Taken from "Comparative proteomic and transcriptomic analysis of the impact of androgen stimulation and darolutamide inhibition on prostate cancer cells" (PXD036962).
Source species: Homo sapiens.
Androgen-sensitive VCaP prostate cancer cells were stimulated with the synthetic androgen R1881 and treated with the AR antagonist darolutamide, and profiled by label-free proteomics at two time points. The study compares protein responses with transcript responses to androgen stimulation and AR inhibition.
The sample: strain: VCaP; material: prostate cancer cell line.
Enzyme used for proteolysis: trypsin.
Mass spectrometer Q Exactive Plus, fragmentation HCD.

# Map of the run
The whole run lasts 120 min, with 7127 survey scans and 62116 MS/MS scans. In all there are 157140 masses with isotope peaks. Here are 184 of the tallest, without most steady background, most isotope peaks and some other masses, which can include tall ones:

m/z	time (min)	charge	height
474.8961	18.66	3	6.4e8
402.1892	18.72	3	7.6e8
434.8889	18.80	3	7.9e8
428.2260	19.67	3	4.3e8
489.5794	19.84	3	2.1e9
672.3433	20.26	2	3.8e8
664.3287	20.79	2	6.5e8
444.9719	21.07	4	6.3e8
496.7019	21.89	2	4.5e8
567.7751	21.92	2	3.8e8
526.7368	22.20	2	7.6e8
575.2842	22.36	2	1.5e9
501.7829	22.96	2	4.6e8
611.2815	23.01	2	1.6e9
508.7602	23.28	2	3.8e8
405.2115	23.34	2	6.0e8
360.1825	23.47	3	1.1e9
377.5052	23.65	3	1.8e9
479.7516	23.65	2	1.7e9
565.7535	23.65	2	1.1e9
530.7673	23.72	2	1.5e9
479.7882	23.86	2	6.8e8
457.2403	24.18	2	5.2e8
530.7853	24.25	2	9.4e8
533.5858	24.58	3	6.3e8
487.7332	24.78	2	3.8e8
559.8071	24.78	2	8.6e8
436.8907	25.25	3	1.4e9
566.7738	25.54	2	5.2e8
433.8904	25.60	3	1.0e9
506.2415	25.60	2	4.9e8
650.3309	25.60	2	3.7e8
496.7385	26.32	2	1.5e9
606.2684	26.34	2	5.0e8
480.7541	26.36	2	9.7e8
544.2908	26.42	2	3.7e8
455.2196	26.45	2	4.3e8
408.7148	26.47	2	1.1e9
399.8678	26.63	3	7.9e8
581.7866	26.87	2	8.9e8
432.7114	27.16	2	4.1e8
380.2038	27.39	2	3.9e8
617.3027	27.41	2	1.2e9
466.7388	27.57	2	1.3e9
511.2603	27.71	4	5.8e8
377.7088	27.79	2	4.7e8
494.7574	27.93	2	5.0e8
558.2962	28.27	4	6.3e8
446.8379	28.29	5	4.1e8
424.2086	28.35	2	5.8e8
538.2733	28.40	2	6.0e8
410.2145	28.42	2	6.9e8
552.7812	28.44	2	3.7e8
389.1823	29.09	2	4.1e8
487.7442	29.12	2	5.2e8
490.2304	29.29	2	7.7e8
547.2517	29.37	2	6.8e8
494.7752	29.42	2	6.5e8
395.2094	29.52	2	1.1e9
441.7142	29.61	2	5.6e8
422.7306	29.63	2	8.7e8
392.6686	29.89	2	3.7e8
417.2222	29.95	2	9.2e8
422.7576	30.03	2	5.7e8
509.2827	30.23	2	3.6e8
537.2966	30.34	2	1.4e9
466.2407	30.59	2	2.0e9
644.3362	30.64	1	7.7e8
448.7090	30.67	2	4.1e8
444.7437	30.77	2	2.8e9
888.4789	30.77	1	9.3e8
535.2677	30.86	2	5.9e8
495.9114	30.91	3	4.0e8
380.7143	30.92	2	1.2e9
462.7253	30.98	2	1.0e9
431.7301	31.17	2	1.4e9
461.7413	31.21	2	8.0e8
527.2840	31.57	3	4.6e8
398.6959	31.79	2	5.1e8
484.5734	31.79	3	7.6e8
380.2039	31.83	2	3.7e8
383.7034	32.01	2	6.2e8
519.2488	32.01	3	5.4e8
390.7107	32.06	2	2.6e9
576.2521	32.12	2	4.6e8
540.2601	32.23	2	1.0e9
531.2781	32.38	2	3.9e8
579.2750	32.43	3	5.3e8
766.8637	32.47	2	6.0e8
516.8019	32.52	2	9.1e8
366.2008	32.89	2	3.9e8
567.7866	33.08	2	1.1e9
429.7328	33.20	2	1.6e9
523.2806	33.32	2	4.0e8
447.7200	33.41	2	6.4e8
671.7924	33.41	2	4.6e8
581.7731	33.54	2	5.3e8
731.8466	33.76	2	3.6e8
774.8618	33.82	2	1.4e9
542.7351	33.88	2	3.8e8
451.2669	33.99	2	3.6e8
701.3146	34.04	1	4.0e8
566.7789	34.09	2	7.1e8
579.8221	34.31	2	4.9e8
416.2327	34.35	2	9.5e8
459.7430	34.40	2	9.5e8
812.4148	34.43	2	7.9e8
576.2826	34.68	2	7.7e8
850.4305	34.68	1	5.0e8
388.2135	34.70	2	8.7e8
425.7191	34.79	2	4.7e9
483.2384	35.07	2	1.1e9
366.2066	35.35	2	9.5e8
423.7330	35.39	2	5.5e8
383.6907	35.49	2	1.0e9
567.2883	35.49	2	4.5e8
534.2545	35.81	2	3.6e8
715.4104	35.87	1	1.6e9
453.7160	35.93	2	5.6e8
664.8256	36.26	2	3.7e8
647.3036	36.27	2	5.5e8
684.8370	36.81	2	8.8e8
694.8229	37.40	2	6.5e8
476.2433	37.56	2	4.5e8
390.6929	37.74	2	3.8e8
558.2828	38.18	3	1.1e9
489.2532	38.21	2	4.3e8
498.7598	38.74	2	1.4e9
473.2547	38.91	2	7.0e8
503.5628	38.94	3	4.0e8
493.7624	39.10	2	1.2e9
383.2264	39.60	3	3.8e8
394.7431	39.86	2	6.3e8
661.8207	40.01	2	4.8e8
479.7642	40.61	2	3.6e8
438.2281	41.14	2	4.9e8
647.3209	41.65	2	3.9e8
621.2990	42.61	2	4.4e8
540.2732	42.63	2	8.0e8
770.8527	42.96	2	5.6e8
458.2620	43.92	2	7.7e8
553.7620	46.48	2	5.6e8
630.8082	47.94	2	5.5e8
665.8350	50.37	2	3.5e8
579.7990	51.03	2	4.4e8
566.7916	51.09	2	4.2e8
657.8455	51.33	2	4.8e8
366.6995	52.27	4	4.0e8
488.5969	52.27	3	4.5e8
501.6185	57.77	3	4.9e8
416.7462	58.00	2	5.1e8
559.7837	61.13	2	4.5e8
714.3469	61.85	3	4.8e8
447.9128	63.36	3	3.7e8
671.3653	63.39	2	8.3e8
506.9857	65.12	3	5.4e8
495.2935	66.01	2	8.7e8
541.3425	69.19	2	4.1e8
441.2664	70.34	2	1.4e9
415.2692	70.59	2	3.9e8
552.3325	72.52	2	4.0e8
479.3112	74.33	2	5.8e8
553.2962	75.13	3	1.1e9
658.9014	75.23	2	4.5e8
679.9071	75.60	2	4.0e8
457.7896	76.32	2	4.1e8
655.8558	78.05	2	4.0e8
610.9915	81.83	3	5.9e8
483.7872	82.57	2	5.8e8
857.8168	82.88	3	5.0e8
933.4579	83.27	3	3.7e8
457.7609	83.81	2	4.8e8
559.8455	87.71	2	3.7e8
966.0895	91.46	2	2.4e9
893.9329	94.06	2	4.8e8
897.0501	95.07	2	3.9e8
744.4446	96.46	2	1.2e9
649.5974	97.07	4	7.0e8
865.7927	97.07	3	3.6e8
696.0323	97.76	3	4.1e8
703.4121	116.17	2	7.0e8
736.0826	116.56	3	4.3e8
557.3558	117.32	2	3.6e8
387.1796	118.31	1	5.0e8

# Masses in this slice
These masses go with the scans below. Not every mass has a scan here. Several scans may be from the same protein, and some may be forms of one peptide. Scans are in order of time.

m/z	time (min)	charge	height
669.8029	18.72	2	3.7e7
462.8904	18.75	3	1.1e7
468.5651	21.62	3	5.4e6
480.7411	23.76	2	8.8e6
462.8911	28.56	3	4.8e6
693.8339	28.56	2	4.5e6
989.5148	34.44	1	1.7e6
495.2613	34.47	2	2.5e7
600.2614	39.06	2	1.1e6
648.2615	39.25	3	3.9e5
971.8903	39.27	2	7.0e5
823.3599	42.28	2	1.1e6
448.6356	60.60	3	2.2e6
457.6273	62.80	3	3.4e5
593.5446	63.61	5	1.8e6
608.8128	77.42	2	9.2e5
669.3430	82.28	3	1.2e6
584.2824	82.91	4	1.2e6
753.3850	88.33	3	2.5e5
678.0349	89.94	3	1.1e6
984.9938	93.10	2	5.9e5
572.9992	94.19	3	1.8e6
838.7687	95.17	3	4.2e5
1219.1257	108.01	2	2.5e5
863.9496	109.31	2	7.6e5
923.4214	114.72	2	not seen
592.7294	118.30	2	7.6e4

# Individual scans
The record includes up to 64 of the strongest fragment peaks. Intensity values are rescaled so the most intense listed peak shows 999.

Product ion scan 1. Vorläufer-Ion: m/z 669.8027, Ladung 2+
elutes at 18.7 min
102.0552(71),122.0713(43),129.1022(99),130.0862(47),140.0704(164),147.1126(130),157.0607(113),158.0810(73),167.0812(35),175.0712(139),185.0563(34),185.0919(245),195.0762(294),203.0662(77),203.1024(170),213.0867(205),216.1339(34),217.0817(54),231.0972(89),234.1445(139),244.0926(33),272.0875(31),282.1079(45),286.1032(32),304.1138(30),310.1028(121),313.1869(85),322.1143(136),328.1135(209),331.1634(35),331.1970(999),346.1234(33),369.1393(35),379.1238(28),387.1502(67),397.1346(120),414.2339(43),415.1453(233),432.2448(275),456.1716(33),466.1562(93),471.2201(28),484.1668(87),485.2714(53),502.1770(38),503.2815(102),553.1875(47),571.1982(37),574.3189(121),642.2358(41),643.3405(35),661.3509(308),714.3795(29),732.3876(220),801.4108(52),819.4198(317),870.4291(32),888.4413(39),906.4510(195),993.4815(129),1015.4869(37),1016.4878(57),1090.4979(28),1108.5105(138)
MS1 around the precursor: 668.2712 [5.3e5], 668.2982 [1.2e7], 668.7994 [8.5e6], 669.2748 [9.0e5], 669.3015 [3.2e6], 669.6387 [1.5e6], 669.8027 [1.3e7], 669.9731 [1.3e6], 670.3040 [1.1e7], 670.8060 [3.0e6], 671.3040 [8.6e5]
Top hit: ETDSSSASAATPSK
How sure: very strong
From: Ubiquitin carboxyl-terminal hydrolase 14 (USP14, P54578)
Peak labels: 102.0552 [a1]; 129.1022 [y1-H2O]; 130.0862 [y1-NH3]; 147.1126 [y1]; 157.0607 [internal-SS-H2O]; 167.0812 [internal-PS-H2O]; 175.0712 [internal-SS]; 185.0563 [internal-DS-H2O]; 185.0919 [internal-PS]; 203.0662 [internal-DS]; 203.1024 [a2]; 213.0867 [b2-H2O]; 216.1339 [y2-H2O]; 217.0817 [internal-TD]; 231.0972 [b2]; 234.1445 [y2]; 286.1032 [internal-TDS-H2O]; 304.1138 [internal-TDS]; 313.1869 [y3-H2O]; 328.1135 [b3-H2O]; 331.1634 [internal-SAAT]; 331.1970 [y3]; 346.1234 [b3]; 414.2339 [y4-H2O]; 415.1453 [b4-H2O]; 432.2448 [y4]; 485.2714 [y5-H2O]; 502.1770 [b5-H2O]; 503.2815 [y5]; 574.3189 [y6]; 643.3405 [y7-H2O]; 661.3509 [y7]; 714.3795 [y8-H2O]; 732.3876 [y8]; 801.4108 [y9-H2O]; 819.4198 [y9]; 888.4413 [y10-H2O]; 906.4510 [y10]; 993.4815 [y11]; 1090.4979 [y12-H2O]; 1108.5105 [y12]

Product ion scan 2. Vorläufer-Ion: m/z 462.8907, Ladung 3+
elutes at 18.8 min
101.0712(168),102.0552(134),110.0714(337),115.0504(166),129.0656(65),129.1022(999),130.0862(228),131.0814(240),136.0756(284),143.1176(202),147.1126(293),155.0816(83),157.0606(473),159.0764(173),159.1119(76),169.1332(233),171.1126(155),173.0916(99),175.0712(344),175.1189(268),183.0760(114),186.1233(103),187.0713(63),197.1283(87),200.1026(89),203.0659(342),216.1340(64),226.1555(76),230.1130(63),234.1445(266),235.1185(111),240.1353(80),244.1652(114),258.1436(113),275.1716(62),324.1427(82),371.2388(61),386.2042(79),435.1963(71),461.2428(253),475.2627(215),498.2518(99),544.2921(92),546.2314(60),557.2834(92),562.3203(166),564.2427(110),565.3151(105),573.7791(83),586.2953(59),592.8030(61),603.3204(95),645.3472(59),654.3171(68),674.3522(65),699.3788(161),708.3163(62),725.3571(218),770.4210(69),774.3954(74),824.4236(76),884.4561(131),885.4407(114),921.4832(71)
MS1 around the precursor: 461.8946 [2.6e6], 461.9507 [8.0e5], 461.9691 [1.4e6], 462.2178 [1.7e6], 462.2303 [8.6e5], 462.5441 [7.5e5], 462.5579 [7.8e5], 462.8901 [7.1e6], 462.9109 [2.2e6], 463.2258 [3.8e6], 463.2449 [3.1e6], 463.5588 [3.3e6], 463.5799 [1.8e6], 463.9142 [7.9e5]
Top hit: SDATQNAHGTGISK
How sure: very strong
From: Forkhead box protein J3 (FOXJ3, Q9UPW0)
Peak labels: 101.0712 [imm. Q]; 110.0714 [imm. H]; 129.1022 [y1-H2O]; 130.0862 [y1-NH3]; 147.1126 [y1]; 175.0712 [a2]; 203.0659 [b2]; 216.1340 [y2-H2O]; 234.1445 [y2]; 240.1353 [internal-GIS-H2O]; 258.1436 [internal-GIS]; 498.2518 [y10-NH3^2+]; 557.2834 [y11^2+]; 562.3203 [y6]; 592.8030 [y12^2+]; 699.3788 [y7]; 770.4210 [y8]; 884.4561 [y9]

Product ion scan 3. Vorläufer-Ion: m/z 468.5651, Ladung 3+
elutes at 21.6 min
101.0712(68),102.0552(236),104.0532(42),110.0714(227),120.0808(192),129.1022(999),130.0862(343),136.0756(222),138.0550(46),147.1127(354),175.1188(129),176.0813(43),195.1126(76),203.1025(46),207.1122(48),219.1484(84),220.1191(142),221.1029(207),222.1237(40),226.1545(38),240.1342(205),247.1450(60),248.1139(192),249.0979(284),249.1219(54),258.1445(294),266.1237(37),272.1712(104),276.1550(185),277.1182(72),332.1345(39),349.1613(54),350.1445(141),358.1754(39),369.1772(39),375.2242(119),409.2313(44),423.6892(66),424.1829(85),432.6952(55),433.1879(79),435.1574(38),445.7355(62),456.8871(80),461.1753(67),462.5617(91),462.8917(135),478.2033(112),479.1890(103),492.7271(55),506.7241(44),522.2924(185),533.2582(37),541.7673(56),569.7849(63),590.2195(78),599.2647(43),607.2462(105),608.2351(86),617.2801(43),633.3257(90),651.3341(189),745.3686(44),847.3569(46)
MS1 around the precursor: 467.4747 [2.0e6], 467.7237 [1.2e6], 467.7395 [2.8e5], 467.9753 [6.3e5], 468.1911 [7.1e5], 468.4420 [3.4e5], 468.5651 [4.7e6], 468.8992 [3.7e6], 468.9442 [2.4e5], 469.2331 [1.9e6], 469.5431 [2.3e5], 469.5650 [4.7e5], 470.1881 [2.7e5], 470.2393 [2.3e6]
Top hit: QHTEEKEFVEK
How sure: very strong
From: Ral GTPase-activating protein subunit alpha-1 (RALGAPA1, Q6GYQ0)
Peak labels: 101.0712 [a1]; 102.0552 [imm. E]; 110.0714 [imm. H]; 120.0808 [imm. F]; 129.1022 [y1-H2O]; 130.0862 [y1-NH3]; 147.1127 [y1]; 219.1484 [internal-FV-CO]; 247.1450 [internal-FV]; 248.1139 [b2-H2O]; 249.0979 [b2-NH3]; 249.1219 [internal-EF-CO]; 258.1445 [y2-H2O]; 266.1237 [b2]; 276.1550 [y2]; 277.1182 [internal-EF]; 349.1613 [b3-H2O]; 350.1445 [b3-NH3]; 375.2242 [y3]; 432.6952 [b7-H2O^2+]; 433.1879 [b7-NH3^2+]; 445.7355 [y7-H2O^2+]; 462.5617 [precursor-H2O^3+]; 462.8917 [precursor-NH3^3+]; 478.2033 [b4-H2O]; 479.1890 [b4-NH3]; 506.7241 [b8-NH3^2+]; 522.2924 [y4]; 569.7849 [y9^2+]; 607.2462 [b5-H2O]; 608.2351 [b5-NH3]; 633.3257 [y5-H2O]; 651.3341 [y5]

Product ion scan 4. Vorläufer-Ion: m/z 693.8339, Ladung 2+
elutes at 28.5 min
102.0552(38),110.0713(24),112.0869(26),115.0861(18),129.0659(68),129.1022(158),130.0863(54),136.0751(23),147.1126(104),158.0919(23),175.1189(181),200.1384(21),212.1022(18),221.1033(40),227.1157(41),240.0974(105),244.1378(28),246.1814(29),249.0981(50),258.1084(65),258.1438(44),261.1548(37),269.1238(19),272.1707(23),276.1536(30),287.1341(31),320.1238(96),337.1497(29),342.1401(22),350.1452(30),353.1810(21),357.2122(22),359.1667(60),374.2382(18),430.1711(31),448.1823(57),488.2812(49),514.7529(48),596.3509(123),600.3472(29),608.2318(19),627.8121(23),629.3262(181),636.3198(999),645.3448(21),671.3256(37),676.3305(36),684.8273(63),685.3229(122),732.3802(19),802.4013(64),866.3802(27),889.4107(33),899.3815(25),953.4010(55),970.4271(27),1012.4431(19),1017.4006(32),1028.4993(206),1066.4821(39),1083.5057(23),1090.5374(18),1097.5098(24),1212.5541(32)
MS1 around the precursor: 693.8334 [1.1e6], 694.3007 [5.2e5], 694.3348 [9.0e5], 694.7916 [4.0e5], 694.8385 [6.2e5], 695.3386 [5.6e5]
Against scan 3, the neutral mass is about 17.02 Da lighter. The peaks in common include scan 3's y1 and y2. Moved by the same mass: scan 3's b2 to 249.0981.
Top hit: (pyro)-QHTEEKEFVEK
How sure: very strong
From: Ral GTPase-activating protein subunit alpha-1 (RALGAPA1, Q6GYQ0)
Peak labels: 102.0552 [imm. E]; 110.0713 [imm. H]; 129.1022 [y1-H2O]; 130.0863 [y1-NH3]; 147.1126 [y1]; 221.1033 [a2]; 249.0981 [b2]; 258.1438 [y2-H2O]; 276.1536 [y2]; 350.1452 [b3]; 357.2122 [y3-H2O]; 608.2318 [b5]; 684.8273 [precursor-H2O^2+]; 685.3229 [precursor-NH3^2+]; 1012.4431 [b8]

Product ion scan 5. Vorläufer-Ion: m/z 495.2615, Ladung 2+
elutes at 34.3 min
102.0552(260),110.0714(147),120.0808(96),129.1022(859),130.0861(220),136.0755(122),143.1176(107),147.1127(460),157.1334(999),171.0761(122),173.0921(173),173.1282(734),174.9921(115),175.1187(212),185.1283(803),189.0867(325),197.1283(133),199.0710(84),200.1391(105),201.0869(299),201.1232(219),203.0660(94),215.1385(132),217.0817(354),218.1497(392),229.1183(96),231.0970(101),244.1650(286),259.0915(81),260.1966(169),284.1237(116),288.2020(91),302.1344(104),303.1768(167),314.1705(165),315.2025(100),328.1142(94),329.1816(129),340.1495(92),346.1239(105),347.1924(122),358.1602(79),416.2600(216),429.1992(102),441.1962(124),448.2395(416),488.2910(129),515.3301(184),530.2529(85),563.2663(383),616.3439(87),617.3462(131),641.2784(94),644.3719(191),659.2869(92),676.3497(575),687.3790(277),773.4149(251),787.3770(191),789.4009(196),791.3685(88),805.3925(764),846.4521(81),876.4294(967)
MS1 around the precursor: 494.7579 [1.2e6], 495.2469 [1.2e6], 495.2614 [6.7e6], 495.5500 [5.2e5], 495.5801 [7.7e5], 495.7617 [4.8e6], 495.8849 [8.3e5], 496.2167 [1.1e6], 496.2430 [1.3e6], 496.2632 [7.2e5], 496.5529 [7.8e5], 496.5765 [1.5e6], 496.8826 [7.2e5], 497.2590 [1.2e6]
Top hit: IAELDTEAK
How sure: very strong
From: Chromodomain-helicase-DNA-binding protein 6 (CHD6, Q8TD26)
Peak labels: 102.0552 [imm. E]; 129.1022 [y1-H2O]; 130.0861 [y1-NH3]; 147.1127 [y1]; 157.1334 [a2]; 173.0921 [internal-AE-CO]; 185.1283 [b2]; 189.0867 [internal-DT-CO]; 199.0710 [internal-DT-H2O]; 200.1391 [y2-H2O]; 201.0869 [internal-AE]; 201.1232 [y2-NH3]; 217.0817 [internal-DT]; 218.1497 [y2]; 229.1183 [internal-LD]; 231.0970 [internal-TE]; 284.1237 [internal-TEA-H2O]; 302.1344 [internal-TEA]; 314.1705 [b3]; 328.1142 [internal-DTE-H2O]; 329.1816 [y3-H2O]; 340.1495 [internal-ELD-H2O]; 346.1239 [internal-DTE]; 347.1924 [y3]; 358.1602 [internal-ELD]; 429.1992 [internal-AELD]; 448.2395 [y4]; 563.2663 [y5]; 676.3497 [y6]; 787.3770 [y7-H2O]; 805.3925 [y7]; 876.4294 [y8]

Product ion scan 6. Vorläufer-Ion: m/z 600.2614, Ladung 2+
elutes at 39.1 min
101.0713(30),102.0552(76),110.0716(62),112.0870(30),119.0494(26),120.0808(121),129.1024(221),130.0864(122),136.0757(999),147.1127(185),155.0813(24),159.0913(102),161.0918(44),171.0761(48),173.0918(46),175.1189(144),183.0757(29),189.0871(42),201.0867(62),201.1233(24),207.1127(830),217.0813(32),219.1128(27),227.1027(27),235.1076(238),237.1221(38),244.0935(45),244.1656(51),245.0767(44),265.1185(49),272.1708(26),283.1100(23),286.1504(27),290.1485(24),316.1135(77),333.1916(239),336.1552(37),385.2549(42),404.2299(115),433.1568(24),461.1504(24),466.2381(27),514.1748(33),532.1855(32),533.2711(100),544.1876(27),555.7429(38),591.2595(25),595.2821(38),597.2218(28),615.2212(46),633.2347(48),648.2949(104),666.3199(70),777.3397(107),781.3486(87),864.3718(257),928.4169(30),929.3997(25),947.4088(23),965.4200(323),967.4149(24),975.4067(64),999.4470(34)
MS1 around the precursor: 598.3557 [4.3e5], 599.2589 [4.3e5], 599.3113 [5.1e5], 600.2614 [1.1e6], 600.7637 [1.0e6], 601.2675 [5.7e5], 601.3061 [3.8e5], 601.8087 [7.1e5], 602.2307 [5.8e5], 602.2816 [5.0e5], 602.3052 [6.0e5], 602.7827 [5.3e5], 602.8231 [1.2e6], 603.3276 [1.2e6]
Top hit: AYTSEDEAWK
How sure: strong
From: Grainyhead-like protein 2 homolog (GRHL2, Q6ISB3)
Peak labels: 102.0552 [imm. E]; 129.1024 [y1-H2O]; 130.0864 [y1-NH3]; 136.0757 [imm. Y]; 147.1127 [y1]; 159.0913 [imm. W]; 161.0918 [internal-TS-CO]; 171.0761 [internal-TS-H2O]; 173.0918 [internal-EA-CO]; 183.0757 [internal-EA-H2O]; 189.0871 [internal-TS]; 201.0867 [internal-EA]; 207.1127 [a2]; 217.0813 [internal-SE]; 235.1076 [b2]; 237.1221 [internal-YT-CO]; 245.0767 [internal-ED]; 265.1185 [internal-YT]; 316.1135 [internal-DEA]; 333.1916 [y2]; 336.1552 [b3]; 404.2299 [y3]; 433.1568 [internal-TSED]; 461.1504 [internal-SEDE]; 533.2711 [y4]; 555.7429 [y9-H2O^2+]; 591.2595 [precursor-H2O^2+]; 648.2949 [y5]; 777.3397 [y6]; 864.3718 [y7]; 947.4088 [y8-H2O]; 965.4200 [y8]

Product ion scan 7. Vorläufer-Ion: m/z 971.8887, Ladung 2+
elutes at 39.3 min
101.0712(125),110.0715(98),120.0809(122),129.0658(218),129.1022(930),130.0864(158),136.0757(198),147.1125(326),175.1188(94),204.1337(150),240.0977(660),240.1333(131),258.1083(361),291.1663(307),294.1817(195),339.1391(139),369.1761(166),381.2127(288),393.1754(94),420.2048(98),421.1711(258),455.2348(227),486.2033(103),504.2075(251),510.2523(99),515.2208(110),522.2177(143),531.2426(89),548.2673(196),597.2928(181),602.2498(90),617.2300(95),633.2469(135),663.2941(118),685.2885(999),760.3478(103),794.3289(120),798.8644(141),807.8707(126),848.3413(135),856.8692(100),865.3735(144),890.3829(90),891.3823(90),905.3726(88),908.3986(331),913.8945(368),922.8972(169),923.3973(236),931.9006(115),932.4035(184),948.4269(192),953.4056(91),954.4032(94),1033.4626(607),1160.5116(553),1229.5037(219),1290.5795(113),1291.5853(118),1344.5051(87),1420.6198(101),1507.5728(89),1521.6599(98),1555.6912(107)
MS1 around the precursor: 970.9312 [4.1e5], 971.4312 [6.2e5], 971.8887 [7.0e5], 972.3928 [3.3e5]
Top hit: DDQRST(ph)PDSTYSESFK
How sure: strong
From: Grainyhead-like protein 2 homolog (GRHL2, Q6ISB3)
Peak labels: 101.0712 [imm. Q]; 120.0809 [imm. F]; 129.1022 [y1-H2O]; 130.0864 [y1-NH3]; 136.0757 [imm. Y]; 147.1125 [y1]; 294.1817 [y2]; 381.2127 [y3]; 510.2523 [y4]; 515.2208 [b4]; 597.2928 [y5]; 602.2498 [b5]; 685.2885 [b6-H3PO4]; 760.3478 [y6]; 807.8707 [y14-H3PO4^2+]; 848.3413 [y14-NH3^2+]; 856.8692 [y14^2+]; 865.3735 [y15-H3PO4^2+]; 905.3726 [y15-H2O^2+]; 922.8972 [precursor-H3PO4^2+]; 923.3973 [precursor-H3PO4^2+ M+1]; 948.4269 [y8]; 1160.5116 [y10]

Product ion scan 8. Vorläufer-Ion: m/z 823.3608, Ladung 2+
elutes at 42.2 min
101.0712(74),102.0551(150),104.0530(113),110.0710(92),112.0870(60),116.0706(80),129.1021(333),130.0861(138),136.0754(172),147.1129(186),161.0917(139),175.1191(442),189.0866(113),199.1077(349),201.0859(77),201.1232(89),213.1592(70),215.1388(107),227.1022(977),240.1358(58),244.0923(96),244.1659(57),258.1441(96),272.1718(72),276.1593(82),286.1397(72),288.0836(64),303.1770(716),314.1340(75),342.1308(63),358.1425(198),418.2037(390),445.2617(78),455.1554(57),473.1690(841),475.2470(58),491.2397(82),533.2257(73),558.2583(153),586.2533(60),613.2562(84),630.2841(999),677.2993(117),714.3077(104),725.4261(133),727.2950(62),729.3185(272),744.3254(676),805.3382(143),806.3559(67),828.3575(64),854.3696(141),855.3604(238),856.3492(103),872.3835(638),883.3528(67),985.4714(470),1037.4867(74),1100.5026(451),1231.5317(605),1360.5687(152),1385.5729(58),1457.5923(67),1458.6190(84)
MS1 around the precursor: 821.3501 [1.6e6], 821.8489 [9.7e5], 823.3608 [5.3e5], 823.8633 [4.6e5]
Top hit: TSPEMDIQNPDDGAR
How sure: very strong
From: Proliferation marker protein Ki-67 (MKI67, P46013)
Peak labels: 101.0712 [imm. Q]; 102.0551 [imm. E]; 104.0530 [imm. M]; 112.0870 [imm. R-NH3]; 161.0917 [a2]; 175.1191 [y1]; 189.0866 [b2]; 199.1077 [internal-PE-CO]; 227.1022 [internal-PE]; 244.0923 [internal-DGA]; 258.1441 [a3]; 286.1397 [b3]; 288.0836 [internal-DDG]; 303.1770 [y3]; 314.1340 [internal-SPE]; 358.1425 [internal-PEM]; 418.2037 [y4]; 473.1690 [internal-PEMD]; 533.2257 [y5]; 586.2533 [internal-PEMDI]; 613.2562 [y6-NH3]; 630.2841 [y6]; 714.3077 [internal-PEMDIQ]; 727.2950 [y7-NH3]; 729.3185 [y13^2+]; 744.3254 [y7]; 854.3696 [y8-H2O]; 855.3604 [y8-NH3]; 872.3835 [y8]; 985.4714 [y9]; 1100.5026 [y10]; 1231.5317 [y11]; 1360.5687 [y12]

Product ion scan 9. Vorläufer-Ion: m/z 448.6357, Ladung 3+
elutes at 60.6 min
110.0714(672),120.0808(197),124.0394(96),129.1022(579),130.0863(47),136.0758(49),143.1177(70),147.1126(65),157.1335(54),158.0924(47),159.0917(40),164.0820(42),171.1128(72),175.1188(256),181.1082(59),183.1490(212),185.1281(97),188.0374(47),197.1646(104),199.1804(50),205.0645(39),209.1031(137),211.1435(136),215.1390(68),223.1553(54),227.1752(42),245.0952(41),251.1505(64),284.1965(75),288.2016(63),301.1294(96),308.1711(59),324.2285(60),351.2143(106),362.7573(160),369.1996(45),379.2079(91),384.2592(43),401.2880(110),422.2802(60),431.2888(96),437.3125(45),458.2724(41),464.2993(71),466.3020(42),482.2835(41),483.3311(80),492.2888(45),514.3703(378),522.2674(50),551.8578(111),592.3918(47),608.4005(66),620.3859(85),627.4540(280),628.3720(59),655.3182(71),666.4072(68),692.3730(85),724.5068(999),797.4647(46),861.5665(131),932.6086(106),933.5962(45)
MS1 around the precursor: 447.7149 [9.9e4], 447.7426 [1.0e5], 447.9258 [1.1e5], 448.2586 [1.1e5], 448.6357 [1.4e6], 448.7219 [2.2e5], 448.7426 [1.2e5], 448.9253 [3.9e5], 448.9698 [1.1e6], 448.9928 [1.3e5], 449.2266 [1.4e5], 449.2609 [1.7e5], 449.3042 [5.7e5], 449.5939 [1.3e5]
Top hit: KLAVAHPLLLLR
How sure: very strong
From: Integrator complex subunit 1 (INTS1, Q8N201)
Peak labels: 110.0714 [imm. H]; 143.1177 [internal-AV-CO]; 157.1335 [internal-LA-CO]; 158.0924 [y1-NH3]; 171.1128 [internal-AV]; 175.1188 [y1]; 181.1082 [internal-AH-CO]; 183.1490 [internal-PL-CO]; 185.1281 [internal-LA]; 199.1804 [internal-LL-CO]; 209.1031 [internal-AH]; 211.1435 [internal-PL]; 227.1752 [internal-LL]; 284.1965 [internal-LAV]; 288.2016 [y2]; 308.1711 [internal-VAH]; 324.2285 [internal-PLL]; 362.7573 [y6^2+]; 379.2079 [internal-AVAH]; 384.2592 [y3-NH3]; 401.2880 [y3]; 431.2888 [y7^2+]; 437.3125 [internal-PLLL]; 466.3020 [b5-NH3]; 483.3311 [b5]; 514.3703 [y4]; 551.8578 [y10^2+]; 592.3918 [a6]; 608.4005 [y11^2+]; 620.3859 [b6]; 627.4540 [y5]; 724.5068 [y6]; 861.5665 [y7]; 932.6086 [y8]

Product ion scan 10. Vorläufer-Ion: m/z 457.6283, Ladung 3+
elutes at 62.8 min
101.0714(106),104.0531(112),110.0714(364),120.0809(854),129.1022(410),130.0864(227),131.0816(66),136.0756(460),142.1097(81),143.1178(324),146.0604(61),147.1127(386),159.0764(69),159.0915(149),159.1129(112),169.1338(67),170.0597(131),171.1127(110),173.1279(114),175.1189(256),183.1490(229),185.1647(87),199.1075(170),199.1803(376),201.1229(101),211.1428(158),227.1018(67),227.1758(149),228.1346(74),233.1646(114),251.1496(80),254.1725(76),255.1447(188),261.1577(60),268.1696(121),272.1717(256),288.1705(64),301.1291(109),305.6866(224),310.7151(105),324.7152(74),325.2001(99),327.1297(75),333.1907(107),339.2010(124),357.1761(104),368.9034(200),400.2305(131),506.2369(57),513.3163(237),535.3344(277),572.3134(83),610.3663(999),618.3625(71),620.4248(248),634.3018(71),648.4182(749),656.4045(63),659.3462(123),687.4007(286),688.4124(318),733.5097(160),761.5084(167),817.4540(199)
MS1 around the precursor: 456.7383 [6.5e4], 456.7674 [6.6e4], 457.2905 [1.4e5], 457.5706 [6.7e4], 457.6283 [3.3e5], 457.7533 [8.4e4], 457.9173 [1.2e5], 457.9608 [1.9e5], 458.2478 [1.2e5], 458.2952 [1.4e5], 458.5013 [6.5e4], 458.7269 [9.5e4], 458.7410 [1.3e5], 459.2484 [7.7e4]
Top hit: PARPLLLPLQPR
How sure: very strong
From: AP-5 complex subunit beta-1 (AP5B1, Q2VPB7)
Peak labels: 101.0714 [imm. Q]; 175.1189 [y1]; 255.1447 [y2-NH3]; 268.1696 [b5^2+]; 272.1717 [y2]; 305.6866 [y5^2+]; 324.7152 [b6^2+]; 325.2001 [b3]; 339.2010 [internal-PLQ]; 400.2305 [y3]; 513.3163 [y4]; 535.3344 [b5]; 610.3663 [y5]; 620.4248 [a6]; 648.4182 [b6]; 733.5097 [a7]; 761.5084 [b7]

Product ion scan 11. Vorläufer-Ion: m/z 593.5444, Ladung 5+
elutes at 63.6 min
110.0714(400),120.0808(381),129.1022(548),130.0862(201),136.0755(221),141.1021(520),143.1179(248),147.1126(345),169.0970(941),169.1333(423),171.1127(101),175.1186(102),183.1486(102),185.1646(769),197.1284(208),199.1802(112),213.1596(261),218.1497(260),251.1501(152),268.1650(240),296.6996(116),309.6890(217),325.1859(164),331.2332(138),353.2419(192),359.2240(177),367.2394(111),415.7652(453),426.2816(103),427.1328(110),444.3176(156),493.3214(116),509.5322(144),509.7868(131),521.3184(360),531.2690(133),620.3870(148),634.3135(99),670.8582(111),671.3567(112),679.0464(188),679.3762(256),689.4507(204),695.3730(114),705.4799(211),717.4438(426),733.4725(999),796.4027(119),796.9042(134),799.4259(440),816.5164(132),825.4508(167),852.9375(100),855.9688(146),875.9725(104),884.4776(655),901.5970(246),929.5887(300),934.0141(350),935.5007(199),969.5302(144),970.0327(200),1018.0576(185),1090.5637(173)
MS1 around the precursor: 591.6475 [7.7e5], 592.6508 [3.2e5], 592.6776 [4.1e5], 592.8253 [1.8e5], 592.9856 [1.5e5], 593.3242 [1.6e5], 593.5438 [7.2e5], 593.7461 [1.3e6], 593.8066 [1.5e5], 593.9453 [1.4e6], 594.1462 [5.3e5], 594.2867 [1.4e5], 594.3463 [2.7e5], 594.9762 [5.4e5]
Top hit: LVGRPPLPVPAVGIGTVHLHQHEDILAK
How sure: very strong
From: 2-oxoadipate dehydrogenase complex component E1 (DHTKD1, Q96HY7)
Peak labels: 110.0714 [imm. H]; 129.1022 [y1-H2O]; 130.0862 [y1-NH3]; 141.1021 [internal-PA-CO]; 143.1179 [internal-AV-CO]; 147.1126 [y1]; 169.0970 [internal-PA]; 169.1333 [internal-PV-CO]; 171.1127 [internal-AV]; 185.1646 [a2]; 197.1284 [internal-PV]; 213.1596 [b2]; 218.1497 [y2]; 251.1501 [internal-HL]; 268.1650 [internal-VPA]; 325.1859 [internal-PAVG]; 331.2332 [y3]; 367.2394 [b7^2+]; 415.7652 [b8^2+]; 426.2816 [b4]; 444.3176 [y4]; 620.3870 [b6]; 670.8582 [y11^2+]; 671.3567 [y6-NH3]; 679.0464 [y19^3+]; 679.3762 [y19^3+ M+1]; 705.4799 [a7]; 733.4725 [b7]; 799.4259 [y14^2+]; 825.4508 [y7]; 855.9688 [y15^2+]; 875.9725 [y16-NH3^2+]; 884.4776 [y16^2+]; 901.5970 [a9]; 929.5887 [b9]; 934.0141 [y17^2+]; 935.5007 [y8-H2O]; 969.5302 [y18^2+]; 970.0327 [y18^2+ M+1]; 1018.0576 [y19^2+]; 1090.5637 [y9]

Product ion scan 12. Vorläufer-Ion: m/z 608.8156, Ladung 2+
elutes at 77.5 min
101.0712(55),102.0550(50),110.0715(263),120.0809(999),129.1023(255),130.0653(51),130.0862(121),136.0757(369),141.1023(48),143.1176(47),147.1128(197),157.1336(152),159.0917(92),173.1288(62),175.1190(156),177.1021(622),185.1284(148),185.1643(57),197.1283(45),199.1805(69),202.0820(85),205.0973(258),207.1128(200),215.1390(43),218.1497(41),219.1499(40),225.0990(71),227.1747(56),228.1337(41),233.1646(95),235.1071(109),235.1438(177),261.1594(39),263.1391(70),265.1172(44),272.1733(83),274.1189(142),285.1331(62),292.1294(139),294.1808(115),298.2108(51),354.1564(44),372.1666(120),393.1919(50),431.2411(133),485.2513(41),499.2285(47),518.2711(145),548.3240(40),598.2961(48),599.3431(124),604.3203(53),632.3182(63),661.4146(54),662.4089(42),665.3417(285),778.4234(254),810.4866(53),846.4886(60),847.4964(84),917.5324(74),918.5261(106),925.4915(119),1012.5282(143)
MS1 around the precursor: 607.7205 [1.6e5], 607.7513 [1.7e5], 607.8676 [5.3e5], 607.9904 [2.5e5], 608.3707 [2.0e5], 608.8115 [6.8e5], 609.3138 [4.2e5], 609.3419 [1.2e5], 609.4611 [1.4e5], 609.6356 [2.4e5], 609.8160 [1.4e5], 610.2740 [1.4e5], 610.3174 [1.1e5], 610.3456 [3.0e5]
Top hit: GFSFLFSHFK
How sure: strong
From: Ral GTPase-activating protein subunit alpha-1 (RALGAPA1, Q6GYQ0)
Peak labels: 110.0715 [imm. H]; 120.0809 [imm. F]; 129.1023 [y1-H2O]; 130.0862 [y1-NH3]; 147.1128 [y1]; 177.1021 [a2]; 205.0973 [b2]; 207.1128 [internal-FS-CO]; 225.0990 [internal-SH]; 233.1646 [internal-FL-CO]; 235.1071 [internal-FS]; 261.1594 [internal-FL]; 274.1189 [b3-H2O]; 285.1331 [internal-HF]; 292.1294 [b3]; 294.1808 [y2]; 354.1564 [internal-FSH-H2O]; 372.1666 [internal-FSH]; 431.2411 [y3]; 485.2513 [internal-LFSH]; 518.2711 [y4]; 665.3417 [y5]; 778.4234 [y6]; 925.4915 [y7]; 1012.5282 [y8]

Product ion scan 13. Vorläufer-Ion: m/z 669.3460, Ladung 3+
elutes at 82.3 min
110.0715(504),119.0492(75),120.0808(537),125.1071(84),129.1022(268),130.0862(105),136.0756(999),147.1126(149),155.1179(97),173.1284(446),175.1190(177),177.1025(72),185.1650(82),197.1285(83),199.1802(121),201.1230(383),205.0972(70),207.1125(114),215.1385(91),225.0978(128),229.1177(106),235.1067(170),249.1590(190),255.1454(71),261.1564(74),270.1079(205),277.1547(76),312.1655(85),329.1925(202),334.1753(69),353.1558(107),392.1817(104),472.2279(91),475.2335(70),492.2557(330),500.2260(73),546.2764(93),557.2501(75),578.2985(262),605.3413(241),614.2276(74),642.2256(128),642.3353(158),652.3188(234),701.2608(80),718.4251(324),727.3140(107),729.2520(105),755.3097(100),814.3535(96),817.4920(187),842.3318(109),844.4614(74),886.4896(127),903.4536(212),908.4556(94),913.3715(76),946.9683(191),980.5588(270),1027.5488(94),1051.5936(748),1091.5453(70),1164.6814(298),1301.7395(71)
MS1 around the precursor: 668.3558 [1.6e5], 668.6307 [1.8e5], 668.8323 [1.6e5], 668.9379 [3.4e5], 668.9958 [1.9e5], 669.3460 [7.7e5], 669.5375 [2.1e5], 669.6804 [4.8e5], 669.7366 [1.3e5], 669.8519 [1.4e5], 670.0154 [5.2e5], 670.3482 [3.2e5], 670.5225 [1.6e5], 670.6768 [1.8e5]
Top hit: LSGGGDW(diox)HIAYVLLYGPR
How sure: strong
From: Ubiquitin carboxyl-terminal hydrolase 14 (USP14, P54578)
Peak labels: 110.0715 [imm. H]; 136.0756 [imm. Y]; 173.1284 [a2]; 175.1190 [y1]; 201.1230 [b2]; 207.1125 [internal-AY-CO]; 235.1067 [internal-AY]; 249.1590 [internal-LY-CO]; 255.1454 [y2-NH3]; 277.1547 [internal-LY]; 312.1655 [y3-NH3]; 329.1925 [y3]; 334.1753 [internal-AYV]; 475.2335 [y4-NH3]; 492.2557 [y4]; 605.3413 [y5]; 718.4251 [y6]; 817.4920 [y7]; 903.4536 [y16^2+]; 946.9683 [y17^2+]; 980.5588 [y8]; 1051.5936 [y9]; 1164.6814 [y10]; 1301.7395 [y11]

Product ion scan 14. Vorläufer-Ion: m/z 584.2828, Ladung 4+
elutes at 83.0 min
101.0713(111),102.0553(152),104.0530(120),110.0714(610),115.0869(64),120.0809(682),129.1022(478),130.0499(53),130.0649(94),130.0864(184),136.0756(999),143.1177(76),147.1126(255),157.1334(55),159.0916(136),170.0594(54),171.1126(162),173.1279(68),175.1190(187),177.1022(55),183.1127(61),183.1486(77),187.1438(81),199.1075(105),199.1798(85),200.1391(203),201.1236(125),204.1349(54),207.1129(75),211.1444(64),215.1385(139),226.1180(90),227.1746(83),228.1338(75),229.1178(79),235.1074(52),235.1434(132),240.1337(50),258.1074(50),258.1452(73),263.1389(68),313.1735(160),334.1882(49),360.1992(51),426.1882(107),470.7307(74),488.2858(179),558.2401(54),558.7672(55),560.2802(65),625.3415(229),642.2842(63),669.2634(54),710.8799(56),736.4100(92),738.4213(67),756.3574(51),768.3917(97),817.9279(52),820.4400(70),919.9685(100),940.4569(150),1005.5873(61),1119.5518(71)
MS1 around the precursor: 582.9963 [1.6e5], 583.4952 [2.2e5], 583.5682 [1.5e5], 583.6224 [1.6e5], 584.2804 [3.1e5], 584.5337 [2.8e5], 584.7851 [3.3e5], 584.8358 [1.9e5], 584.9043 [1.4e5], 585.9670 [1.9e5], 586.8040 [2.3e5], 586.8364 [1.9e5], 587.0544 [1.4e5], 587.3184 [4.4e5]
Top hit: TPQEVMEHYVSMYIHGNLGK with an M+1 precursor
How sure: strong
From: Transcriptional adapter 2-beta (TADA2B, Q86TJ2)
Peak labels: 101.0713 [imm. Q]; 102.0553 [imm. E]; 104.0530 [imm. M]; 110.0714 [imm. H]; 129.1022 [y1-H2O]; 130.0864 [y1-NH3]; 136.0756 [imm. Y]; 147.1126 [y1]; 171.1126 [a2]; 199.1075 [b2]; 200.1391 [internal-NL-CO]; 201.1236 [internal-EV-CO]; 204.1349 [y2]; 226.1180 [internal-PQ]; 228.1338 [internal-NL]; 229.1178 [internal-EV]; 235.1434 [internal-YV-CO]; 258.1074 [internal-QE]; 263.1389 [internal-YV]; 313.1735 [y6^2+]; 488.2858 [y5]; 558.2401 [b9^2+]; 558.7672 [y19^4+]; 560.2802 [y10^2+]; 625.3415 [y6]; 642.2842 [b11-H2O^2+]; 738.4213 [y7]; 1119.5518 [y10]

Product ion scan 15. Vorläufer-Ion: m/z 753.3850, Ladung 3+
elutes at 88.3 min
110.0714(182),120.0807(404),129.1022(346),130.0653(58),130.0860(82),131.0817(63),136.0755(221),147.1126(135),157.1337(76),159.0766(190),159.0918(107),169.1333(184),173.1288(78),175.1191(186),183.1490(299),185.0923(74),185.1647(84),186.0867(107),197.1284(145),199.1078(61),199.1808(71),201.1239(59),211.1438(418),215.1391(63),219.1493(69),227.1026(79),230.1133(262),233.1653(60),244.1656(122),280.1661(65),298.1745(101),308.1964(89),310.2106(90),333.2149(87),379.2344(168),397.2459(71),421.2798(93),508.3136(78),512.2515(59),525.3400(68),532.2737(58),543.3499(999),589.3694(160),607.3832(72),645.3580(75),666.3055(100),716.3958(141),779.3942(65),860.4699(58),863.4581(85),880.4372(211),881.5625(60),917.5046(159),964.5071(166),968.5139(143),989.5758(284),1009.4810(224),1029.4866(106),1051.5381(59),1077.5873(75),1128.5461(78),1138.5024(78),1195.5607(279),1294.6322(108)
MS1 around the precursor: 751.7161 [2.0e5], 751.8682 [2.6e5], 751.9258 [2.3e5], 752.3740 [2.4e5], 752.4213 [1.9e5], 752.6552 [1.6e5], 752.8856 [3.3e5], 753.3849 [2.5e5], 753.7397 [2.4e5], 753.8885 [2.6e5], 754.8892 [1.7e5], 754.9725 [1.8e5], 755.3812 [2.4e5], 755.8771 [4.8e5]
Top hit: DGKPPYSYASLITFAINSSPK with an M+2 precursor
How sure: strong
From: Forkhead box protein J3 (FOXJ3, Q9UPW0)
Peak labels: 120.0807 [imm. F]; 129.1022 [y1-H2O]; 130.0860 [y1-NH3]; 136.0755 [imm. Y]; 147.1126 [y1]; 244.1656 [y2]; 532.2737 [y5]; 645.3580 [y6]; 716.3958 [y7]; 863.4581 [y8]; 964.5071 [y9]; 1077.5873 [y10]

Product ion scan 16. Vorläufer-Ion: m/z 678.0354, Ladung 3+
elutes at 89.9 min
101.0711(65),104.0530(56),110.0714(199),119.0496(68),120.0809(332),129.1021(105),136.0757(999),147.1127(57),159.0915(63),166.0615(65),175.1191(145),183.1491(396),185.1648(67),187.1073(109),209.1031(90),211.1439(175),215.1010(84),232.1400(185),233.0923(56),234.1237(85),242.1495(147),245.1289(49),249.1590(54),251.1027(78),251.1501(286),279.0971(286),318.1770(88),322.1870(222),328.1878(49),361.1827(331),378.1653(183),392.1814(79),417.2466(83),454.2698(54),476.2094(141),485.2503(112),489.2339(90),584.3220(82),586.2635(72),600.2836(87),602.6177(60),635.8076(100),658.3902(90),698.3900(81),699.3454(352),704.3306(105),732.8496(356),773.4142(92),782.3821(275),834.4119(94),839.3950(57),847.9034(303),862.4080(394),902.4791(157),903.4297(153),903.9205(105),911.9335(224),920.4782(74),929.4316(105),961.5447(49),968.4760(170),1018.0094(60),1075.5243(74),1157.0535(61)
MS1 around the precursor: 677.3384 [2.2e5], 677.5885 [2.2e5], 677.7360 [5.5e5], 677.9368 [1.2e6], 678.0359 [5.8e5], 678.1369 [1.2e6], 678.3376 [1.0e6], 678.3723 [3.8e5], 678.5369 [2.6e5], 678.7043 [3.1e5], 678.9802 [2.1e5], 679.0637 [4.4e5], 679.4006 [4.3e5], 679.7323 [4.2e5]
Top hit: KPEVPFFGPLFDGAIVNGK
How sure: strong
From: Ral GTPase-activating protein subunit alpha-1 (RALGAPA1, Q6GYQ0)
Peak labels: 120.0809 [imm. F]; 129.1021 [y1-H2O]; 147.1127 [y1]; 187.1073 [y2-NH3]; 318.1770 [y3]; 417.2466 [y4]; 454.2698 [b4]; 658.3902 [y7]; 698.3900 [b6]; 773.4142 [y8]; 902.4791 [b8]; 920.4782 [y9]

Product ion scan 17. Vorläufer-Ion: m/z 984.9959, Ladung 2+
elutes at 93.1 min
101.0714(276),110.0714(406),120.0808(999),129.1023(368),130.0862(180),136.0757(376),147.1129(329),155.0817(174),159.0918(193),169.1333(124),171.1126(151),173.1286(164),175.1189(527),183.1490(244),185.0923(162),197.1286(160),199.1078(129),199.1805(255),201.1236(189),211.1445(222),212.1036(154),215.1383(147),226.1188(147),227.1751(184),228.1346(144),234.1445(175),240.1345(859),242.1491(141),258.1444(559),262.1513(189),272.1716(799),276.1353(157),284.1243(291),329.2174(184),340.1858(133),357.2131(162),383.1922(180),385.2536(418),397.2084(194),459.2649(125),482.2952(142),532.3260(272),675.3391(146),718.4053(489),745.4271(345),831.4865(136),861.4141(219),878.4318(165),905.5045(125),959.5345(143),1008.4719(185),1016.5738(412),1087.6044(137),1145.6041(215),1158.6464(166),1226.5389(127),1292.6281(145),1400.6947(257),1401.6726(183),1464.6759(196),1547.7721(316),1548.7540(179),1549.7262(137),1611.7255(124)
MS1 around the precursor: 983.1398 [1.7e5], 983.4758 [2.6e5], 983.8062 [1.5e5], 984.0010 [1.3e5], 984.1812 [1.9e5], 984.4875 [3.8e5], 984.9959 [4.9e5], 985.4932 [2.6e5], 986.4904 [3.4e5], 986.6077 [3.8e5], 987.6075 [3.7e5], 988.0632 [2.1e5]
Top hit: GSLVFGDM(ox)EGQIWFLPR with an M+1 precursor
How sure: very strong
From: Vacuolar protein sorting-associated protein 11 homolog (VPS11, Q9H270)
Peak labels: 101.0714 [imm. Q]; 120.0808 [imm. F]; 159.0918 [imm. W]; 173.1286 [internal-SL-CO]; 175.1189 [y1]; 183.1490 [internal-LP-CO]; 201.1236 [internal-SL]; 211.1445 [internal-LP]; 240.1345 [b3-H2O]; 242.1491 [internal-QI]; 258.1444 [b3]; 272.1716 [y2]; 329.2174 [a4]; 357.2131 [b4]; 385.2536 [y3]; 532.3260 [y4]; 718.4053 [y5]; 831.4865 [y6]; 959.5345 [y7]; 1016.5738 [y8]; 1145.6041 [y9]; 1292.6281 [y10]; 1400.6947 [y12-CH4SO]; 1464.6759 [y12]; 1547.7721 [y13-CH4SO]

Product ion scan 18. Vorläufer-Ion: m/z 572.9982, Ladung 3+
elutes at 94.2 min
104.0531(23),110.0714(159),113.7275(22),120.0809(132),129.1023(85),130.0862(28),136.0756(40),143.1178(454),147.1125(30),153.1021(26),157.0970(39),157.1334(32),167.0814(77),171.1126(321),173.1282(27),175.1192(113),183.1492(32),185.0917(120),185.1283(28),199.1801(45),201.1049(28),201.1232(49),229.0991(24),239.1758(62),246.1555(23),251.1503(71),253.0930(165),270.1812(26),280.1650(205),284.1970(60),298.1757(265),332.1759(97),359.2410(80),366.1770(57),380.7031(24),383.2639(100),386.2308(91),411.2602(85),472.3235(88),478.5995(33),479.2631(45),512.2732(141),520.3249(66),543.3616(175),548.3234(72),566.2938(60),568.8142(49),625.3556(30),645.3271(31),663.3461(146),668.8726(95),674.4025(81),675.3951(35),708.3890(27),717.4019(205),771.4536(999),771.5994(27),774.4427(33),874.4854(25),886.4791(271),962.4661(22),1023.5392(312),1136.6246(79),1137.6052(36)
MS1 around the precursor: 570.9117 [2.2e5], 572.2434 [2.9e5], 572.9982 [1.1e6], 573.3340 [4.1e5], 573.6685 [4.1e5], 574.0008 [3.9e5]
Top hit: GLLPSLLHDPMALLAR
How sure: very strong
From: AP-5 complex subunit beta-1 (AP5B1, Q2VPB7)
Peak labels: 104.0531 [imm. M]; 110.0714 [imm. H]; 143.1178 [a2]; 153.1021 [b2-H2O]; 157.0970 [internal-PS-CO]; 157.1334 [internal-AL-CO]; 167.0814 [internal-PS-H2O]; 171.1126 [b2]; 173.1282 [internal-SL-CO]; 175.1192 [y1]; 185.0917 [internal-PS]; 185.1283 [internal-AL]; 201.1049 [internal-PM-CO]; 201.1232 [internal-SL]; 229.0991 [internal-PM]; 246.1555 [y2]; 251.1503 [internal-LH]; 253.0930 [internal-HD]; 280.1650 [internal-LPS-H2O]; 284.1970 [b3]; 298.1757 [internal-LPS]; 359.2410 [y3]; 366.1770 [internal-LHD]; 386.2308 [y7^2+]; 411.2602 [internal-LLPS]; 472.3235 [y4]; 478.5995 [y13^3+]; 479.2631 [internal-LLHD]; 512.2732 [y9^2+]; 543.3616 [y5]; 568.8142 [y10^2+]; 625.3556 [y11^2+]; 663.3461 [internal-PSLLHD]; 668.8726 [y12^2+]; 674.4025 [y6]; 708.3890 [y13-H2O^2+]; 717.4019 [y13^2+]; 771.4536 [y7]; 886.4791 [y8]; 1023.5392 [y9]; 1136.6246 [y10]

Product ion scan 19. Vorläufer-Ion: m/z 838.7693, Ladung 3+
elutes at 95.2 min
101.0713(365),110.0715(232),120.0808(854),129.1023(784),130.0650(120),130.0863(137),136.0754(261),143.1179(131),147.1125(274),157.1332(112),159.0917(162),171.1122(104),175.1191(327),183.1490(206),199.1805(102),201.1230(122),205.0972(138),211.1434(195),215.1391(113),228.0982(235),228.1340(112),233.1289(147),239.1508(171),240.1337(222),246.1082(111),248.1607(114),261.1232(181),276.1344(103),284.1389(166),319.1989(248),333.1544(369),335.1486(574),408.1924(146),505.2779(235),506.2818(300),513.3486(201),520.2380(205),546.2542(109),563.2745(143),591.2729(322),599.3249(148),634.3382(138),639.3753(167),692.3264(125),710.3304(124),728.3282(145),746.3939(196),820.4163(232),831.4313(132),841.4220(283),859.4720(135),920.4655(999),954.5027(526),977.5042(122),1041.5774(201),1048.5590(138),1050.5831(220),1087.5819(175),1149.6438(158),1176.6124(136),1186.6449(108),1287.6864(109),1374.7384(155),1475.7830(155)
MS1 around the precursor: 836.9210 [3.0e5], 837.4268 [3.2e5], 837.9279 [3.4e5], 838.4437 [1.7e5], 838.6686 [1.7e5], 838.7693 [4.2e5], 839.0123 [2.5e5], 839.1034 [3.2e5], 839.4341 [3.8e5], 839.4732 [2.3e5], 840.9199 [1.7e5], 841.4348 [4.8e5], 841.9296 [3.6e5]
Top hit: STGLTTPYFATSTVEVIFHVSTR
How sure: very strong
From: Ral GTPase-activating protein subunit alpha-1 (RALGAPA1, Q6GYQ0)
Peak labels: 110.0715 [imm. H]; 120.0808 [imm. F]; 136.0754 [imm. Y]; 175.1191 [y1]; 228.0982 [b3-H2O]; 246.1082 [b3]; 408.1924 [internal-PYF]; 599.3249 [y5]; 746.3939 [y6]; 859.4720 [y7]; 920.4655 [y16-NH3^2+]; 977.5042 [y17^2+]; 1087.5819 [y9]; 1186.6449 [y10]; 1287.6864 [y11]; 1374.7384 [y12]; 1475.7830 [y13]

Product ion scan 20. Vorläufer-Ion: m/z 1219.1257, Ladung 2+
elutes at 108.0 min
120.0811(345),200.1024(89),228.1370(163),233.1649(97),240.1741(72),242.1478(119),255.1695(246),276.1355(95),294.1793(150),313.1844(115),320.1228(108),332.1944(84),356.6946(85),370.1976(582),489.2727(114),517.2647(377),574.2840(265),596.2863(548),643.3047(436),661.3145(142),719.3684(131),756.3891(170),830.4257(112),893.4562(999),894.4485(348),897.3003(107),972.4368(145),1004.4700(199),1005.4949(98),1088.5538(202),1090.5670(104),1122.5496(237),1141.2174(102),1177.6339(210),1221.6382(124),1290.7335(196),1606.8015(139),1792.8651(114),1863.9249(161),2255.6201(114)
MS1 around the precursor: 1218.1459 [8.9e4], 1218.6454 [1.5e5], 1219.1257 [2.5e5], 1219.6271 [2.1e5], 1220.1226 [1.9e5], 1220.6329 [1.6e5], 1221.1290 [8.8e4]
Top hit: (fo)-LLDFGSLSNLQVTQPTVGMNFK
How sure: strong
From: Small ribosomal subunit protein eS17 (RPS17, P08708)
Peak labels: 120.0811 [imm. F]; 242.1478 [internal-LQ]; 255.1695 [b2]; 294.1793 [y2]; 320.1228 [internal-DFG]; 370.1976 [b3]; 489.2727 [a4]; 517.2647 [b4]; 574.2840 [b5]; 596.2863 [y5]; 643.3047 [b6-H2O]; 661.3145 [b6]; 756.3891 [b7-H2O]; 893.4562 [y8]; 1004.4700 [y9-NH3]; 1088.5538 [b10]; 1122.5496 [y10]; 1221.6382 [y11]

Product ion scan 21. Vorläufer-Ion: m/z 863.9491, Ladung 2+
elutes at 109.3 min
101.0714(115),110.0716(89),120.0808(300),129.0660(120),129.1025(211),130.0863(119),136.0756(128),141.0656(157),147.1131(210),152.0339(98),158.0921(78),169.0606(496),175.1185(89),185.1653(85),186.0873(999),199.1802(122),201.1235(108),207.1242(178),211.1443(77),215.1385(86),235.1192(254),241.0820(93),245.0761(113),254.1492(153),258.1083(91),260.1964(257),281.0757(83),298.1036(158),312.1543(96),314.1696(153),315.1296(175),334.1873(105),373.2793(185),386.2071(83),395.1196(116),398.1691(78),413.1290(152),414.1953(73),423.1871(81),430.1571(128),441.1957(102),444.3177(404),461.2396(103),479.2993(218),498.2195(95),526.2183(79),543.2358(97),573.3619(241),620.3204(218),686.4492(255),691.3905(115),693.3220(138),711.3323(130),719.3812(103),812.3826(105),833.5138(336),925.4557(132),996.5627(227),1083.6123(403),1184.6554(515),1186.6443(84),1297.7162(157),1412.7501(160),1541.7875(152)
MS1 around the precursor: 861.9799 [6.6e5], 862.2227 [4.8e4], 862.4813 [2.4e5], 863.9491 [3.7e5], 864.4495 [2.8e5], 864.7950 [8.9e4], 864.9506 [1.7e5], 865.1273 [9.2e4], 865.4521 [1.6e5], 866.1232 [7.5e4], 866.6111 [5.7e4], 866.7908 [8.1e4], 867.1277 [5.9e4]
Top hit: GQEDLTSYFLEALLK
How sure: very strong
From: Ral GTPase-activating protein subunit alpha-1 (RALGAPA1, Q6GYQ0)
Peak labels: 101.0714 [imm. Q]; 120.0808 [imm. F]; 129.1025 [y1-H2O]; 130.0863 [y1-NH3]; 136.0756 [imm. Y]; 147.1131 [y1]; 158.0921 [a2]; 169.0606 [b2-NH3]; 186.0873 [b2]; 215.1385 [internal-LT]; 245.0761 [internal-ED]; 258.1083 [internal-QE]; 260.1964 [y2]; 298.1036 [b3-NH3]; 314.1696 [internal-LEA]; 315.1296 [b3]; 373.2793 [y3]; 398.1691 [internal-SYF]; 413.1290 [b4-NH3]; 430.1571 [b4]; 444.3177 [y4]; 461.2396 [internal-FLEA]; 526.2183 [b5-NH3]; 543.2358 [b5]; 573.3619 [y5]; 686.4492 [y6]; 833.5138 [y7]; 996.5627 [y8]; 1083.6123 [y9]; 1184.6554 [y10]; 1297.7162 [y11]; 1412.7501 [y12]; 1541.7875 [y13]

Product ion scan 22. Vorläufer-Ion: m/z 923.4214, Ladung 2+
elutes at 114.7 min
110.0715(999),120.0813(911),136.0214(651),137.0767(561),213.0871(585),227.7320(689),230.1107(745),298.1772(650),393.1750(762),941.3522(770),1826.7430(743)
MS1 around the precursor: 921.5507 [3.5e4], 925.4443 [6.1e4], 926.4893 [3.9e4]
Top hit: unidentified

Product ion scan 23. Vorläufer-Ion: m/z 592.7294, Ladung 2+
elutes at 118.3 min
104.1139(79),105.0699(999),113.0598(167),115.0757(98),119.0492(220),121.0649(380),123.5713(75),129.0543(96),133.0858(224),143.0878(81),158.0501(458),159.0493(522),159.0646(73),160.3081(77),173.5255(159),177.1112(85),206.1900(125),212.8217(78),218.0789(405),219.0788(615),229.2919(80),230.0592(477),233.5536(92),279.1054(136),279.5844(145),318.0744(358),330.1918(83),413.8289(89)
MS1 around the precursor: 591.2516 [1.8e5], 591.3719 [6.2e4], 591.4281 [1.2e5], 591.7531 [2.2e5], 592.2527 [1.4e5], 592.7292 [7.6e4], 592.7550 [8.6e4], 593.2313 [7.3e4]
Top hit: unknown

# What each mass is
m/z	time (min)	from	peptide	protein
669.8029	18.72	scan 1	ETDSSSASAATPSK	USP14
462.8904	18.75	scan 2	SDATQNAHGTGISK	FOXJ3
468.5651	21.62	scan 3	QHTEEKEFVEK	RALGAPA1
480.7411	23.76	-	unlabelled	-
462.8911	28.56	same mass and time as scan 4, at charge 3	(pyro)-QHTEEKEFVEK	RALGAPA1
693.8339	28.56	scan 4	(pyro)-QHTEEKEFVEK	RALGAPA1
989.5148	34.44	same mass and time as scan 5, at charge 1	IAELDTEAK	CHD6
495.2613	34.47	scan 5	IAELDTEAK	CHD6
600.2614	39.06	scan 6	AYTSEDEAWK	GRHL2
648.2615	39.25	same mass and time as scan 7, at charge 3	DDQRST(ph)PDSTYSESFK	GRHL2
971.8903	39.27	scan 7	DDQRST(ph)PDSTYSESFK	GRHL2
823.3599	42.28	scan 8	TSPEMDIQNPDDGAR	MKI67
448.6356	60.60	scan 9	KLAVAHPLLLLR	INTS1
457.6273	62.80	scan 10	PARPLLLPLQPR	AP5B1
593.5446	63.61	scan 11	LVGRPPLPVPAVGIGTVHLHQHEDILAK	DHTKD1
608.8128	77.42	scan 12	GFSFLFSHFK	RALGAPA1
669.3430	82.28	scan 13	LSGGGDW(diox)HIAYVLLYGPR	USP14
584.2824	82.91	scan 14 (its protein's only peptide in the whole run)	TPQEVMEHYVSMYIHGNLGK with an M+1 precursor	TADA2B (rests on one peptide)
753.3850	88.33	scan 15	DGKPPYSYASLITFAINSSPK with an M+2 precursor	FOXJ3
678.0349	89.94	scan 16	KPEVPFFGPLFDGAIVNGK	RALGAPA1
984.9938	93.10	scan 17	GSLVFGDM(ox)EGQIWFLPR with an M+1 precursor	VPS11
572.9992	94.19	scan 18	GLLPSLLHDPMALLAR	AP5B1
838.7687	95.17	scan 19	STGLTTPYFATSTVEVIFHVSTR	RALGAPA1
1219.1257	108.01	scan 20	(fo)-LLDFGSLSNLQVTQPTVGMNFK	RPS17
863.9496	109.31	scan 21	GQEDLTSYFLEALLK	RALGAPA1
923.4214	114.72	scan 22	unlabelled	-
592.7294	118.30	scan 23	unlabelled	-

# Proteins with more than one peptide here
- Scans 1 and 13: 2 peptides of Ubiquitin carboxyl-terminal hydrolase 14 (USP14, P54578). These scans cover residues 225-238 and 466-483 of its 494 residues.
- Scans 2 and 15: 2 peptides of Forkhead box protein J3 (FOXJ3, Q9UPW0). These scans cover residues 42-55 and 76-96 of its 622 residues.
- Scans 3, 4, 12, 16, 19 and 21: 5 peptides of Ral GTPase-activating protein subunit alpha-1 (RALGAPA1, Q6GYQ0). These scans cover residues 202-216, 236-245, 1728-1738, 1863-1885 and 1948-1966 of its 2036 residues.
- Scans 6 and 7: 2 peptides of Grainyhead-like protein 2 homolog (GRHL2, Q6ISB3). These scans cover residues 28-37 and 206-221 of its 625 residues.
- Scans 10 and 18: 2 peptides of AP-5 complex subunit beta-1 (AP5B1, Q2VPB7). These scans cover residues 400-415 and 720-731 of its 878 residues.